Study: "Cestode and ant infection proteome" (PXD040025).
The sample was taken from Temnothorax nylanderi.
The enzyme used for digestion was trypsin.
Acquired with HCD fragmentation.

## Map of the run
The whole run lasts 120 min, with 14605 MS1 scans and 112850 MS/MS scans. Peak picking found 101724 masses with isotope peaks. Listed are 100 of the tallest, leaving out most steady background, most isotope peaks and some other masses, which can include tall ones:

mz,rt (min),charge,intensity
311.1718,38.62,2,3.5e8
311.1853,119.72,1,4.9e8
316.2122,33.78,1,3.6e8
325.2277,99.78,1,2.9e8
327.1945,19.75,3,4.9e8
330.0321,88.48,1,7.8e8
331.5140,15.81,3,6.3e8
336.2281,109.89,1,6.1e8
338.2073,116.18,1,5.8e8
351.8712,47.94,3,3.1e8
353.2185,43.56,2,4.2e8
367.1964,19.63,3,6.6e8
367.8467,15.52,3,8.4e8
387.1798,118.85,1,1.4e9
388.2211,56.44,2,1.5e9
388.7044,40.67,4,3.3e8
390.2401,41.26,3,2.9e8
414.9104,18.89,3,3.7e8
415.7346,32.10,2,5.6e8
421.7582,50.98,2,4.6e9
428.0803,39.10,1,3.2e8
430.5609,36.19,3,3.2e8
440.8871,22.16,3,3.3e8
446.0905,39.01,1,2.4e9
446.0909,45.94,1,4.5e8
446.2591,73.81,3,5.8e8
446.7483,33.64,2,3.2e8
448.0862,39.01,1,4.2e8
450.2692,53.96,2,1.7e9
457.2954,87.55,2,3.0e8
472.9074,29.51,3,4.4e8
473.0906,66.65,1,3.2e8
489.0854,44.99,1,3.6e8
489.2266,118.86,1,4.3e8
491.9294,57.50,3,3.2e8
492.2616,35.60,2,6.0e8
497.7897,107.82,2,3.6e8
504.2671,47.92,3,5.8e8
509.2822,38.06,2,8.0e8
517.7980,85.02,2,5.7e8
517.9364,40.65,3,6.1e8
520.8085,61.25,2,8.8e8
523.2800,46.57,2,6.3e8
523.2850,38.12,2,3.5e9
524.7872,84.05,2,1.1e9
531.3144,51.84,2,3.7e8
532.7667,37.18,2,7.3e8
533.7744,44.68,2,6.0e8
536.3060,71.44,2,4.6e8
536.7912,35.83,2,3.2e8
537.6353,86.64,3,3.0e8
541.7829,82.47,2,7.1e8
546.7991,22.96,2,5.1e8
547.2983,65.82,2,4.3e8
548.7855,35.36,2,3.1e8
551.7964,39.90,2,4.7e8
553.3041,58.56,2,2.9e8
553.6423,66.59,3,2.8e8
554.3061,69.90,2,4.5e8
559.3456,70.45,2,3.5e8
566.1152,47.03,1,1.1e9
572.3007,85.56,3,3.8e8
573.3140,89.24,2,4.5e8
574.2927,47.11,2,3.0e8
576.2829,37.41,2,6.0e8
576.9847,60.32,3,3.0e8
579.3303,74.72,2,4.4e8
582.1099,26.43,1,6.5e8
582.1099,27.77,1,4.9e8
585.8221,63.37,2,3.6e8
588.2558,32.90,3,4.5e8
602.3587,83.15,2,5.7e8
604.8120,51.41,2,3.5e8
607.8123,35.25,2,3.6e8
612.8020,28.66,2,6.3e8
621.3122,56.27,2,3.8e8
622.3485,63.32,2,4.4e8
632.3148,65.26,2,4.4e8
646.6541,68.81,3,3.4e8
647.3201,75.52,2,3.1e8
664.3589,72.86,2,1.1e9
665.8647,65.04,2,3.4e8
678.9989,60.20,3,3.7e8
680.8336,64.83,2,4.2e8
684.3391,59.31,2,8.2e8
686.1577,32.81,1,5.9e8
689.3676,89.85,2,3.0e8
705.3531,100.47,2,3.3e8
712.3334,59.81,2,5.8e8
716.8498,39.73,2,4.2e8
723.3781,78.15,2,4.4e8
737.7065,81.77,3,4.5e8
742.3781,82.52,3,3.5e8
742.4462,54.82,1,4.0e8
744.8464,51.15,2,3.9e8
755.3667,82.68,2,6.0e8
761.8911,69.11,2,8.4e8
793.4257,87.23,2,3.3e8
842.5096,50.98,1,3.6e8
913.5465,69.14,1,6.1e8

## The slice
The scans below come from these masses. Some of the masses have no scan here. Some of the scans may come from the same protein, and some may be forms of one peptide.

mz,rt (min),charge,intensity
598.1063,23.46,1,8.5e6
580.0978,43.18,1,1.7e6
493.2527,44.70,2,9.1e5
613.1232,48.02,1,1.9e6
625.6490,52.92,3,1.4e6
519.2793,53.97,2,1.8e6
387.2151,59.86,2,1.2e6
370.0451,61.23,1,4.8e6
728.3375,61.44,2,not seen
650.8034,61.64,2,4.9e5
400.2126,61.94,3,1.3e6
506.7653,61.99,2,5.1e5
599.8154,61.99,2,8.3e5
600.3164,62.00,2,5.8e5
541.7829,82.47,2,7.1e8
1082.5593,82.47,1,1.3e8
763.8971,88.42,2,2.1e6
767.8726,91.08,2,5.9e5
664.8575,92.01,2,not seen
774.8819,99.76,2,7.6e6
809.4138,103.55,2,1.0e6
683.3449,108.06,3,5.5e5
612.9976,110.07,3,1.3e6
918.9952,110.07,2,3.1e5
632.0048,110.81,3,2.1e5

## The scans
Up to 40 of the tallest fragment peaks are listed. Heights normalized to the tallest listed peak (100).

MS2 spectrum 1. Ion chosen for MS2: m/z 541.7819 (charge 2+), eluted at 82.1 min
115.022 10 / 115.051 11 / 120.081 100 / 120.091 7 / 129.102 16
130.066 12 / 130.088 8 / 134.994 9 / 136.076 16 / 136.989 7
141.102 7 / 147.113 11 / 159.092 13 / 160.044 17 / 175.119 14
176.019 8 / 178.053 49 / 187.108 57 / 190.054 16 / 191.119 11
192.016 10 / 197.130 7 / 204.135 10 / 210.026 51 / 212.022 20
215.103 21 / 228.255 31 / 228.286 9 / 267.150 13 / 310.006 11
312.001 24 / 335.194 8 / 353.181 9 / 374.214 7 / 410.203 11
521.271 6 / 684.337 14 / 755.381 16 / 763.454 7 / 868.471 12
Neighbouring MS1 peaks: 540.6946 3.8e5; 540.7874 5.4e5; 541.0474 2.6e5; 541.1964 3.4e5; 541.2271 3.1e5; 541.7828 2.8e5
Leading candidate: DVLAYWSTK
Confidence: very strong, 99%
Interpreted peaks:
147.11 → y1
335.19 → y3
521.27 → y4
684.34 → y5
755.38 → y6
215.10 → b2
129.10 → y1-H2O
130.09 → y1-NH3
187.11 → a2
136.08 → imm Y
159.09 → imm W

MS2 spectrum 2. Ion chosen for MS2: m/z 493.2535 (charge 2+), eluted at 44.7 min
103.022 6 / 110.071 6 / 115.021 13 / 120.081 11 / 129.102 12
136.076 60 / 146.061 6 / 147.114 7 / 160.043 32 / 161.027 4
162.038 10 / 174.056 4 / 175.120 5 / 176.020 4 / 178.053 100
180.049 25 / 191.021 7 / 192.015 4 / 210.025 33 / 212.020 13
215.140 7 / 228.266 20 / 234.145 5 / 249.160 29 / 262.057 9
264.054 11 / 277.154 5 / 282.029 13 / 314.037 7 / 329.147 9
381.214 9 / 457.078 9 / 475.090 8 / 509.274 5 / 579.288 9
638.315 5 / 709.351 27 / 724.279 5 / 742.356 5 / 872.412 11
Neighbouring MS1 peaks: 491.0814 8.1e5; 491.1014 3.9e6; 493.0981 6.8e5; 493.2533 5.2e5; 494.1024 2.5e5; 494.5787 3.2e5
Leading candidate: LYAEQFSK
Confidence: very strong, 99%
Interpreted peaks:
147.11 → y1
234.15 → y2
381.21 → y3
509.27 → y4
638.32 → y5
709.35 → y6
872.41 → y7
277.15 → b2
129.10 → y1-H2O
249.16 → a2
329.15 → int(AEQ)
120.08 → imm F
136.08 → imm Y

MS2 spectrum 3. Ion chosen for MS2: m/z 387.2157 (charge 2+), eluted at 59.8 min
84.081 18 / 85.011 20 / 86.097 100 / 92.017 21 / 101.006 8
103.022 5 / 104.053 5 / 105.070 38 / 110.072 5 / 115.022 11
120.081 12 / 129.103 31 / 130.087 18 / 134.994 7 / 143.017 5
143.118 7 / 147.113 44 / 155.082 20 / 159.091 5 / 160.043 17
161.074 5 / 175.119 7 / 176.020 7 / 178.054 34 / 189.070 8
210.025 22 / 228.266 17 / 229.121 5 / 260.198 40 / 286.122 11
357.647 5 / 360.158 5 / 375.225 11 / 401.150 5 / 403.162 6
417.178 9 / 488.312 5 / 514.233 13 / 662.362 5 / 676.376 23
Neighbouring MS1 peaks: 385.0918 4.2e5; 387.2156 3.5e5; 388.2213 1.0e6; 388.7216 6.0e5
Leading candidate: PGMLDLK
Confidence: very strong, 99%
Interpreted peaks:
147.11 → y1
260.20 → y2
375.23 → y3
488.31 → y4
676.38 → y6
155.08 → b2
286.12 → b3
514.23 → b5
129.10 → y1-H2O
130.09 → y1-NH3
161.07 → int(GM-CO)
189.07 → int(GM)
360.16 → int(MLD)
417.18 → int(GMLD)
84.08 → imm K-NH3
86.10 → imm L/I
104.05 → imm M

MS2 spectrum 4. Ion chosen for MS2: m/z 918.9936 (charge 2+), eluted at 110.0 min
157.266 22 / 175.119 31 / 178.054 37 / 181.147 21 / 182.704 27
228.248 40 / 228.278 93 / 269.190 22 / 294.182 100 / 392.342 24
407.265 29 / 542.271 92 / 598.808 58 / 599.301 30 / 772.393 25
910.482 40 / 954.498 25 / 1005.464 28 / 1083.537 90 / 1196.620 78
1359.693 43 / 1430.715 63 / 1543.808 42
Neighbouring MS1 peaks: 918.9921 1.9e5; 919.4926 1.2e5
Leading candidate: RPTDEELLELYALFK
Confidence: strong, 90%
Interpreted peaks:
294.18 → y2
407.27 → y3
954.50 → b8
1083.54 → b9
542.27 → b9 2+
1196.62 → b10
598.81 → b10 2+
1359.69 → b11
1430.72 → b12
1543.81 → b13
772.39 → b13 2+
910.48 → precursor-NH3 2+

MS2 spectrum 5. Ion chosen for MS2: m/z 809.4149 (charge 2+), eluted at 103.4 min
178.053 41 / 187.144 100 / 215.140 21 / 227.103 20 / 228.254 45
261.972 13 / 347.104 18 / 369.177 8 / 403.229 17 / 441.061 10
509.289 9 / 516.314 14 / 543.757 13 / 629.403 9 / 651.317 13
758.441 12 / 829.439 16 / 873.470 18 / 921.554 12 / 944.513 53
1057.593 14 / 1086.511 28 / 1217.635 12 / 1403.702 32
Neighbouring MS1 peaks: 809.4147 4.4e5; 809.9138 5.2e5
Leading candidate: TIGEC[Carbamidomethyl]LADELINAAK
Confidence: very strong, 99%
Interpreted peaks:
403.23 → y4
516.31 → y5
629.40 → y6
758.44 → y7
873.47 → y8
944.51 → y9
1057.59 → y10
1217.64 → y11
1403.70 → y13
215.14 → b2
187.14 → a2
347.10 → int(GEC[Carbamidomethyl])

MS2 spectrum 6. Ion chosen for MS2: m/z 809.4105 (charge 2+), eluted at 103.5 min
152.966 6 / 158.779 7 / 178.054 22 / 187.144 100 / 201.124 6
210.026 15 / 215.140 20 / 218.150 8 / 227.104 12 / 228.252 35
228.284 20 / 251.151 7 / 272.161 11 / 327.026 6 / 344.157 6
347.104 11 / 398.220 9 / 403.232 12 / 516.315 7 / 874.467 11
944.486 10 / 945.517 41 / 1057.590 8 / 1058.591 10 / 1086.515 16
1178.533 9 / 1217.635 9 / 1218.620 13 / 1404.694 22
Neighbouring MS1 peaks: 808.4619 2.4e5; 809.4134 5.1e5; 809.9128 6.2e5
Same precursor as scan 5 and at about the same time. Recurring here: that scan's b2, y4, y5, y10 and y11.
Leading candidate: TIGEC[Carbamidomethyl]LADELINAAK
Confidence: very strong, 99%
Interpreted peaks:
218.15 → y2
403.23 → y4
516.32 → y5
1057.59 → y10
1217.64 → y11
215.14 → b2
272.16 → b3
201.12 → y2-NH3
187.14 → a2
347.10 → int(GEC[Carbamidomethyl])
1058.59 → y10 iso1

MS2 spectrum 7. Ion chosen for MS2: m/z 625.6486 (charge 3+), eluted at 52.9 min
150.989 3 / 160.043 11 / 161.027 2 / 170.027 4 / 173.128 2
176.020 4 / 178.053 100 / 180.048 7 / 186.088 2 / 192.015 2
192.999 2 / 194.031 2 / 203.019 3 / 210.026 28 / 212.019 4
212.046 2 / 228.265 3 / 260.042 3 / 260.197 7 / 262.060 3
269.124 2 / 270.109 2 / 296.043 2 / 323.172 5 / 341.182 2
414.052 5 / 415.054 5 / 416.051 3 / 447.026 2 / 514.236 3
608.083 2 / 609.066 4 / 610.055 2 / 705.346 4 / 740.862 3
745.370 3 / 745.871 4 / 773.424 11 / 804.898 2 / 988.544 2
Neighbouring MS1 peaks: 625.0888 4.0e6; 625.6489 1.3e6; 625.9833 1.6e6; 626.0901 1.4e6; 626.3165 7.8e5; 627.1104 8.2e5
Leading candidate: QGTVGDNNTSKPGMLDLK
Confidence: strong, 90%
Interpreted peaks:
260.20 → y2
773.42 → y7
988.54 → y9
745.37 → y14 2+
186.09 → b2
269.12 → b3-H2O
270.11 → b3-NH3
745.87 → y14 2+ iso1

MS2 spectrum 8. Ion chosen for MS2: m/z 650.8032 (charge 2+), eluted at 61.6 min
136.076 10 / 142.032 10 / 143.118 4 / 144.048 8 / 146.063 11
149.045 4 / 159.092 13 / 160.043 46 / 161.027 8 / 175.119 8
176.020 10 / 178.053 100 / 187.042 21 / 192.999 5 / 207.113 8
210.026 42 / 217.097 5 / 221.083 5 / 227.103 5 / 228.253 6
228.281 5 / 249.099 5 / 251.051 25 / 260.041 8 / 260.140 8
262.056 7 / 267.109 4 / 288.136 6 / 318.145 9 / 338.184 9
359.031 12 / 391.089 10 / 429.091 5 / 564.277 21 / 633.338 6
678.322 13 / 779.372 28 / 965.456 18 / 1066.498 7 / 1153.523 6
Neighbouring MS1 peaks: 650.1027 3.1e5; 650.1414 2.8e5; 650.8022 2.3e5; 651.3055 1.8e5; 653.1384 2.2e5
Leading candidate: FSTWTNPEYR
Confidence: very strong, 99%
Interpreted peaks:
175.12 → y1
338.18 → y2
564.28 → y4
678.32 → y5
779.37 → y6
965.46 → y7
1066.50 → y8
1153.52 → y9
217.10 → b2-H2O
318.15 → b3-H2O
207.11 → a2
136.08 → imm Y
159.09 → imm W

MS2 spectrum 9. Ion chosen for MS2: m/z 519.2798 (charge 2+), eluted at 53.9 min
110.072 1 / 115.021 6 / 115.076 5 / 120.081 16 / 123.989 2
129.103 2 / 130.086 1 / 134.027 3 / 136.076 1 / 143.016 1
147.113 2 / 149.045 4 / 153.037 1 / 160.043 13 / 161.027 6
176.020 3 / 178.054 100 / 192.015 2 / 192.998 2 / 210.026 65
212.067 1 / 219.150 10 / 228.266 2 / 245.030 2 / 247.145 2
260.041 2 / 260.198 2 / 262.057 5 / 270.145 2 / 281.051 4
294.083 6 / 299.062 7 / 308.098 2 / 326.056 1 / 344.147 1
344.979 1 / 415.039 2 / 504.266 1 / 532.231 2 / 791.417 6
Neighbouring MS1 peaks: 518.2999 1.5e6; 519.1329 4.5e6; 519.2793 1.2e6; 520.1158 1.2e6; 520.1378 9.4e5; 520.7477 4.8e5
Leading candidate: FVSTVEDIK
Confidence: strong, 90%
Interpreted peaks:
147.11 → y1
260.20 → y2
504.27 → y4
791.42 → y7
247.15 → b2
129.10 → y1-H2O
130.09 → y1-NH3
219.15 → a2
120.08 → imm F

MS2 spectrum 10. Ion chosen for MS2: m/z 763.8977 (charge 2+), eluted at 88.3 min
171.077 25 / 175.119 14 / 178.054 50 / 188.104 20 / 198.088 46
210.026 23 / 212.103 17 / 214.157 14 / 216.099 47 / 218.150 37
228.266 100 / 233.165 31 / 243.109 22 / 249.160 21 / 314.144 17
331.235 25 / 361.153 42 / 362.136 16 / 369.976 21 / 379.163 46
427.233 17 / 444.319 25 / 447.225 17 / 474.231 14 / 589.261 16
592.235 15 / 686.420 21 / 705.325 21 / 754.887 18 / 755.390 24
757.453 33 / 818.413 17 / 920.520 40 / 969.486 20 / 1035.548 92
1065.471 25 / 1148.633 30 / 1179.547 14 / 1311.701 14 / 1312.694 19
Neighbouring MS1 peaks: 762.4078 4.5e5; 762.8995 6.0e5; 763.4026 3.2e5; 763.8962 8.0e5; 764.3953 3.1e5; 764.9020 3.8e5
Leading candidate: QSYIDYANQLIAK
Confidence: very strong, 99%
Interpreted peaks:
218.15 → y2
331.24 → y3
444.32 → y4
686.42 → y6
757.45 → y7
920.52 → y8
1035.55 → y9
1148.63 → y10
1311.70 → y11
216.10 → b2
379.16 → b3
198.09 → b2-H2O
361.15 → b3-H2O
362.14 → b3-NH3
474.23 → b4-H2O
589.26 → b5-H2O
1065.47 → b9-H2O
188.10 → a2
754.89 → precursor-H2O 2+
755.39 → precursor-NH3 2+
243.11 → int(NQ)
314.14 → int(ANQ)
427.23 → int(ANQL)
1312.69 → y11 iso1

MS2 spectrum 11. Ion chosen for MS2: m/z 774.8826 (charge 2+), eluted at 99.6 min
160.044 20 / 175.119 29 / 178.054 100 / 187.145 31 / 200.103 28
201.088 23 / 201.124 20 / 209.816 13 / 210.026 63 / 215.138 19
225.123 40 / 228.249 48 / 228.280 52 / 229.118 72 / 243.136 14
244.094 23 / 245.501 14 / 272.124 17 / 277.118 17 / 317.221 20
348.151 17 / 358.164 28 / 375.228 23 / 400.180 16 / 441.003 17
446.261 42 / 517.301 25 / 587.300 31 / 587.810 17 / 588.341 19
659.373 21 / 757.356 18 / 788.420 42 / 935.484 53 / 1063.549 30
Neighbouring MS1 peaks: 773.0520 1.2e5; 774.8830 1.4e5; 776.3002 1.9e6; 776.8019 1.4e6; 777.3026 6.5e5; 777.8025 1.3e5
Leading candidate: [Acetyl]-SLDQQFEAAAEAVK
Confidence: very strong, 99%
Interpreted peaks:
317.22 → y3
446.26 → y4
517.30 → y5
588.34 → y6
659.37 → y7
788.42 → y8
935.48 → y9
1063.55 → y10
243.14 → b2
358.16 → b3
587.30 → y11-H2O 2+
225.12 → b2-H2O
215.14 → a2
272.12 → int(EAA)

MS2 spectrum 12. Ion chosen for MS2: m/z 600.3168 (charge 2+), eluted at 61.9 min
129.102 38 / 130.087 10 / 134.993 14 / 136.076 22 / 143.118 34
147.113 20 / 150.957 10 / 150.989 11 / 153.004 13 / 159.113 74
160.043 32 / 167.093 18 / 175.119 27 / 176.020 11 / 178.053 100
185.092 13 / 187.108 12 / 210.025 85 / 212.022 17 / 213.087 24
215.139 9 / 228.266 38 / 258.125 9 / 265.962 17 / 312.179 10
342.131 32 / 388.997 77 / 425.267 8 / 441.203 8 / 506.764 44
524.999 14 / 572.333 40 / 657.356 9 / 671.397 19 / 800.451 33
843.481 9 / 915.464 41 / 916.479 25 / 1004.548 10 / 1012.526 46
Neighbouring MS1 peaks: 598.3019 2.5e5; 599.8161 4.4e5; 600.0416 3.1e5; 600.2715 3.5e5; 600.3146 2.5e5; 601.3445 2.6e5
Leading candidate: SVPDEVFLHR as its M+1 isotope
Confidence: very strong, 99%
Interpreted peaks:
175.12 → y1
312.18 → y2
425.27 → y3
572.33 → y4
671.40 → y5
800.45 → y6
915.46 → y7
1012.53 → y8
506.76 → y8 2+
187.11 → b2
159.11 → a2
342.13 → int(PDE)

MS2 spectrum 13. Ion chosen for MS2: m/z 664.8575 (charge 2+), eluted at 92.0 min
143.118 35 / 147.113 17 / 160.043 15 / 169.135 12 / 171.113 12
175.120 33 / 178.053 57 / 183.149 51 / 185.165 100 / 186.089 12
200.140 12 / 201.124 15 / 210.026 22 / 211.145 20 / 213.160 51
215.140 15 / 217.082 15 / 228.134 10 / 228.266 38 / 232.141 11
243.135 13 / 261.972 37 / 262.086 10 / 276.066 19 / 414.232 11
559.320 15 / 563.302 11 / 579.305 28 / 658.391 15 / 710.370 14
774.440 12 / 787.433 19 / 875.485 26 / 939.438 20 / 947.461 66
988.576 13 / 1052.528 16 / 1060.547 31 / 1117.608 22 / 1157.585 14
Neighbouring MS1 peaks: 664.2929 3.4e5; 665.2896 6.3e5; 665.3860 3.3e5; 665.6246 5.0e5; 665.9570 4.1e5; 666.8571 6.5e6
Leading candidate: GLPLC[Carbamidomethyl]EVAEIAR as its M+1 isotope
Confidence: very strong, 99%
Interpreted peaks:
175.12 → y1
559.32 → y5
658.39 → y6
787.43 → y7
947.46 → y8
1060.55 → y9
579.31 → y10 2+
171.11 → b2
143.12 → a2

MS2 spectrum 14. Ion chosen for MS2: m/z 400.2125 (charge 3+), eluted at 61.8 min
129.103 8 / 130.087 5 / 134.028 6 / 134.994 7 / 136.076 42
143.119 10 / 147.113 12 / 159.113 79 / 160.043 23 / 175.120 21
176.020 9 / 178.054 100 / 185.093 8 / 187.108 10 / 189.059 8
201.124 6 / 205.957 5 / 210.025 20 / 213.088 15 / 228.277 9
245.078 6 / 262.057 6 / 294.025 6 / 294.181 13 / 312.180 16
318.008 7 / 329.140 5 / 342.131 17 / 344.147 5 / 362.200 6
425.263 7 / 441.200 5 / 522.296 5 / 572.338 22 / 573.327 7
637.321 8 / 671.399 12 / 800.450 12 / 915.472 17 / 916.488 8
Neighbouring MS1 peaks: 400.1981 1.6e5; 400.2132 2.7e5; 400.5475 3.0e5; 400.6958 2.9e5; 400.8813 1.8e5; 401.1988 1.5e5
Leading candidate: SVPDEVFLHR
Confidence: very strong, 99%
Interpreted peaks:
175.12 → y1
312.18 → y2
425.26 → y3
572.34 → y4
671.40 → y5
800.45 → y6
915.47 → y7
187.11 → b2
159.11 → a2
342.13 → int(PDE)
344.15 → int(DEV)
441.20 → int(VPDE)

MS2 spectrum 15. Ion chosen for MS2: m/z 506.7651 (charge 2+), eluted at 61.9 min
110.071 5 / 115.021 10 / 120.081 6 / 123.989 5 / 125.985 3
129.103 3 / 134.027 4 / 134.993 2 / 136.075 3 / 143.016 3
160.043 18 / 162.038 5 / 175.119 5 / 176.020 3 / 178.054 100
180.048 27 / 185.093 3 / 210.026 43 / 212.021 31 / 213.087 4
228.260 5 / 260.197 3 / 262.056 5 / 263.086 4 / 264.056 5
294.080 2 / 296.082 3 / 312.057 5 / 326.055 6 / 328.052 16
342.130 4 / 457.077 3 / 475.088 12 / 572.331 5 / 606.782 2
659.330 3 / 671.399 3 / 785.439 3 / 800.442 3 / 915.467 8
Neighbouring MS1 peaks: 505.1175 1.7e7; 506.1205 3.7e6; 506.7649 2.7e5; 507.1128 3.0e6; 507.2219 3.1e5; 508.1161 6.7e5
Relative to scan 14, this peptide measures about 186.10 Da lighter. Shared peaks include that scan's y1, y4, y5, y6 and y7.
Leading candidate: PDEVFLHR
Confidence: moderate, 80%
Interpreted peaks:
175.12 → y1
572.33 → y4
671.40 → y5
800.44 → y6
915.47 → y7
213.09 → b2
342.13 → b3
185.09 → a2
110.07 → imm H
120.08 → imm F

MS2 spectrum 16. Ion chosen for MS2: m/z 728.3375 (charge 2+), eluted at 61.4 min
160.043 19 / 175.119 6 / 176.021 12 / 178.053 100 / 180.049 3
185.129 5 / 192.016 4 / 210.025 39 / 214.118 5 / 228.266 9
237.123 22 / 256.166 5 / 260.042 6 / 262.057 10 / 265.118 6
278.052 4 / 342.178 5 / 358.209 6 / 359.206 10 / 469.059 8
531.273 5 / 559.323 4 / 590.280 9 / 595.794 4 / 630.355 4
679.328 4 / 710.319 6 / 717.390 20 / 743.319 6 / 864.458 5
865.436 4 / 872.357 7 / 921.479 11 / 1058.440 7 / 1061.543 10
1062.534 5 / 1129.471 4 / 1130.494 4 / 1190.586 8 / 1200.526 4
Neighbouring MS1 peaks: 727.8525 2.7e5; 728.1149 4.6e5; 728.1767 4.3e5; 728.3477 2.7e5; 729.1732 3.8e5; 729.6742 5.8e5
Leading candidate: IAAAAWEGC[Carbamidomethyl]YSTR
Confidence: strong, 90%
Interpreted peaks:
175.12 → y1
743.32 → y6
872.36 → y7
1058.44 → y8
1129.47 → y9
185.13 → b2
256.17 → b3

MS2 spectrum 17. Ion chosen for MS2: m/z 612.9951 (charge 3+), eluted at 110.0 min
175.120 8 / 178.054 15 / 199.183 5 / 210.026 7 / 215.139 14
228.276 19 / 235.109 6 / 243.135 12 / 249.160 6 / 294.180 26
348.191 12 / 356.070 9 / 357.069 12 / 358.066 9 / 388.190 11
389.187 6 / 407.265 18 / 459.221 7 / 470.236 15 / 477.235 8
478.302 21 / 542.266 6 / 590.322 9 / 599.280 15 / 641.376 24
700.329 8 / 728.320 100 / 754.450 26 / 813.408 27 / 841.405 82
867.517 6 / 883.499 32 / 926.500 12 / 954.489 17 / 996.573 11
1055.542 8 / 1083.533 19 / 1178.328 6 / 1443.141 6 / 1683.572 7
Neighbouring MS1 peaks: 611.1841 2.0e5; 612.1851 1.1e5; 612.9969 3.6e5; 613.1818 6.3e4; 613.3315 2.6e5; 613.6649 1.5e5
Same neutral mass as scan 4, at another charge and at about the same time. Shared peaks include scan 4's b8, b9, b9 2+, y2 and y3.
Leading candidate: RPTDEELLELYALFK
Confidence: very strong, 99%
Interpreted peaks:
294.18 → y2
407.27 → y3
478.30 → y4
754.45 → y6
883.50 → y7
996.57 → y8
470.24 → b4
599.28 → b5
728.32 → b6
841.41 → b7
954.49 → b8
1083.53 → b9
542.27 → b9 2+
700.33 → a6
813.41 → a7
926.50 → a8
1055.54 → a9
215.14 → int(EL-CO)
235.11 → int(YA)
243.14 → int(EL)
348.19 → int(LYA)
477.24 → int(ELYA)

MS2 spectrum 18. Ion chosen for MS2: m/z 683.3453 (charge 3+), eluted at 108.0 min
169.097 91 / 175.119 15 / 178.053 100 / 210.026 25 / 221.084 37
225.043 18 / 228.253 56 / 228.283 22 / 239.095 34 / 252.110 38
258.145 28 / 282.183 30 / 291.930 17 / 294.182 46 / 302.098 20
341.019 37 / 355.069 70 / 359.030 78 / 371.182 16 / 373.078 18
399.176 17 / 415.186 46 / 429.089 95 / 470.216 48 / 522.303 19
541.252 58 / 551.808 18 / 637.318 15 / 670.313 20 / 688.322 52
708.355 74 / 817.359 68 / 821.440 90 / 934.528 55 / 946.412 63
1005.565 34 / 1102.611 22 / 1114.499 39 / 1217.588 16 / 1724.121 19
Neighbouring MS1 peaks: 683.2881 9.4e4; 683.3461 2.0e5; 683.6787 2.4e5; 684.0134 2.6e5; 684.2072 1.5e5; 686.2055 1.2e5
Leading candidate: GGHFAAFEEPALLADDIFK
Confidence: very strong, 99%
Interpreted peaks:
294.18 → y2
637.32 → y5
708.36 → y6
821.44 → y7
934.53 → y8
1005.57 → y9
1102.61 → y10
551.81 → y10 2+
252.11 → b3
399.18 → b4
470.22 → b5
541.25 → b6
688.32 → b7
817.36 → b8
946.41 → b9
1114.50 → b11
670.31 → b7-H2O
371.18 → a4
169.10 → int(PA)
282.18 → int(PAL)
302.10 → int(ADD)
415.19 → int(LADD)

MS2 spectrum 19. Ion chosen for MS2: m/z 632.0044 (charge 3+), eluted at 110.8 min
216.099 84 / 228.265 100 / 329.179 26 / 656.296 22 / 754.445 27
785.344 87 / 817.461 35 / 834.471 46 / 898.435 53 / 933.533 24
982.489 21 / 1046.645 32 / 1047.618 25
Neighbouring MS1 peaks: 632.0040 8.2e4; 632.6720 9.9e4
Leading candidate: [Carbamidomethyl]-RPTDEELLELYALFK
Confidence: very weak, 35%
Interpreted peaks:
754.45 → y6
656.30 → b5
785.34 → b6
898.44 → b7

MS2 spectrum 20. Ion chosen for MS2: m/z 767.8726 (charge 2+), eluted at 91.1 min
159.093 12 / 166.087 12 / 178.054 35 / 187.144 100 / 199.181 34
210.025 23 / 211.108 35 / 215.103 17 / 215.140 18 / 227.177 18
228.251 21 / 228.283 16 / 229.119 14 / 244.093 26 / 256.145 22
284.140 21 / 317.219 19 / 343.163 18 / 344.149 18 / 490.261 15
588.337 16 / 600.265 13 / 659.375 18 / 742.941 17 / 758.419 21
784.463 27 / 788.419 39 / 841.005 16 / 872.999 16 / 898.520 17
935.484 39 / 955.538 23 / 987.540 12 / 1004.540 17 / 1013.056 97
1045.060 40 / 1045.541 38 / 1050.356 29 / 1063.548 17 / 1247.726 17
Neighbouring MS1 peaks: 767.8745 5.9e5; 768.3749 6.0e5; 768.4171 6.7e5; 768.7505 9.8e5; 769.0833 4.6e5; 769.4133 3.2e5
Leading candidate: [Acetyl]-SVDQQFEAAAEAVK
Confidence: very strong, 99%
Interpreted peaks:
317.22 → y3
588.34 → y6
659.38 → y7
788.42 → y8
935.48 → y9
1063.55 → y10
229.12 → b2
344.15 → b3
600.27 → b5
1045.54 → y10-H2O
211.11 → b2-H2O
343.16 → int(VDQ)

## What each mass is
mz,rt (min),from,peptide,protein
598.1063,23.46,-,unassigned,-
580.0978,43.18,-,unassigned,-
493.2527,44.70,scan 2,LYAEQFSK,Epoxide hydrolase (A0A6J1QAS4)
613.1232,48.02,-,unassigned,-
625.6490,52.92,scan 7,QGTVGDNNTSKPGMLDLK,Acyl-CoA-binding protein homolog isoform X1 (A0A6J1QHG5)
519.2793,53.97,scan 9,FVSTVEDIK,Epoxide hydrolase (A0A6J1QAS4)
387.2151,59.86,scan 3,PGMLDLK,Acyl-CoA-binding protein homolog isoform X1 (A0A6J1QHG5)
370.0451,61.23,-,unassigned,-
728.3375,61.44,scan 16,IAAAAWEGC[Carbamidomethyl]YSTR,Triokinase/FMN cyclase (A0A6J1Q8M0)
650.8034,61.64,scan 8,FSTWTNPEYR,Epoxide hydrolase (A0A6J1QAS4)
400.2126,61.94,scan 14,SVPDEVFLHR,Bromodomain-containing protein 4 (A0A6J1PUZ4)
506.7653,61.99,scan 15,PDEVFLHR (uncertain),"Bromodomain-containing protein 4 (A0A6J1PUZ4), if the peptide is right"
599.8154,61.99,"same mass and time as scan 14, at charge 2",SVPDEVFLHR,Bromodomain-containing protein 4 (A0A6J1PUZ4)
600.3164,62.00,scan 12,SVPDEVFLHR as its M+1 isotope,Bromodomain-containing protein 4 (A0A6J1PUZ4)
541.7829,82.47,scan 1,DVLAYWSTK,Epoxide hydrolase (A0A6J1QAS4)
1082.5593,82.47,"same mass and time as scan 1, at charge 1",DVLAYWSTK,Epoxide hydrolase (A0A6J1QAS4)
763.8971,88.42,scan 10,QSYIDYANQLIAK,Acyl-CoA-binding protein homolog isoform X1 (A0A6J1QHG5)
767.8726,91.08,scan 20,[Acetyl]-SVDQQFEAAAEAVK,a variant or close relative of Acyl-CoA-binding protein homolog isoform X1 (A0A6J1QHG5)
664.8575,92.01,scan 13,GLPLC[Carbamidomethyl]EVAEIAR as its M+1 isotope,Triokinase/FMN cyclase (A0A6J1Q8M0)
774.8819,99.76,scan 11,[Acetyl]-SLDQQFEAAAEAVK,Acyl-CoA-binding protein homolog isoform X1 (A0A6J1QHG5)
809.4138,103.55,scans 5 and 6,TIGEC[Carbamidomethyl]LADELINAAK,40S ribosomal protein S5 (A0A6J1RKM2)
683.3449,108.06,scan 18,GGHFAAFEEPALLADDIFK,Epoxide hydrolase (A0A6J1QAS4)
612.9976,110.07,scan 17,RPTDEELLELYALFK,Acyl-CoA-binding protein homolog isoform X1 (A0A6J1QHG5)
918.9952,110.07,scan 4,RPTDEELLELYALFK,Acyl-CoA-binding protein homolog isoform X1 (A0A6J1QHG5)
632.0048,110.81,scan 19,[Carbamidomethyl]-RPTDEELLELYALFK (only a guess),"Acyl-CoA-binding protein homolog isoform X1 (A0A6J1QHG5), if the peptide is right"

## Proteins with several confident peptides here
- Scans 1, 2, 8, 9 and 18: 5 peptides of Epoxide hydrolase (LOC112459090, A0A6J1QAS4, Temnothorax curvispinosus). These scans cover residues 91-99, 325-334, 369-376 and 425-452 of its 473 residues.
- Scans 3, 4, 7, 10, 11, 17 and 20: 6 peptides of Acyl-CoA-binding protein homolog isoform X1 (LOC112461030, A0A6J1QHG5, Temnothorax curvispinosus) or of its close relatives. Scan 19 may belong here too.
- Scans 13 and 16: 2 peptides of Triokinase/FMN cyclase (LOC112458956, A0A6J1Q8M0, Temnothorax curvispinosus). These scans cover residues 174-185 and 528-540 of its 584 residues.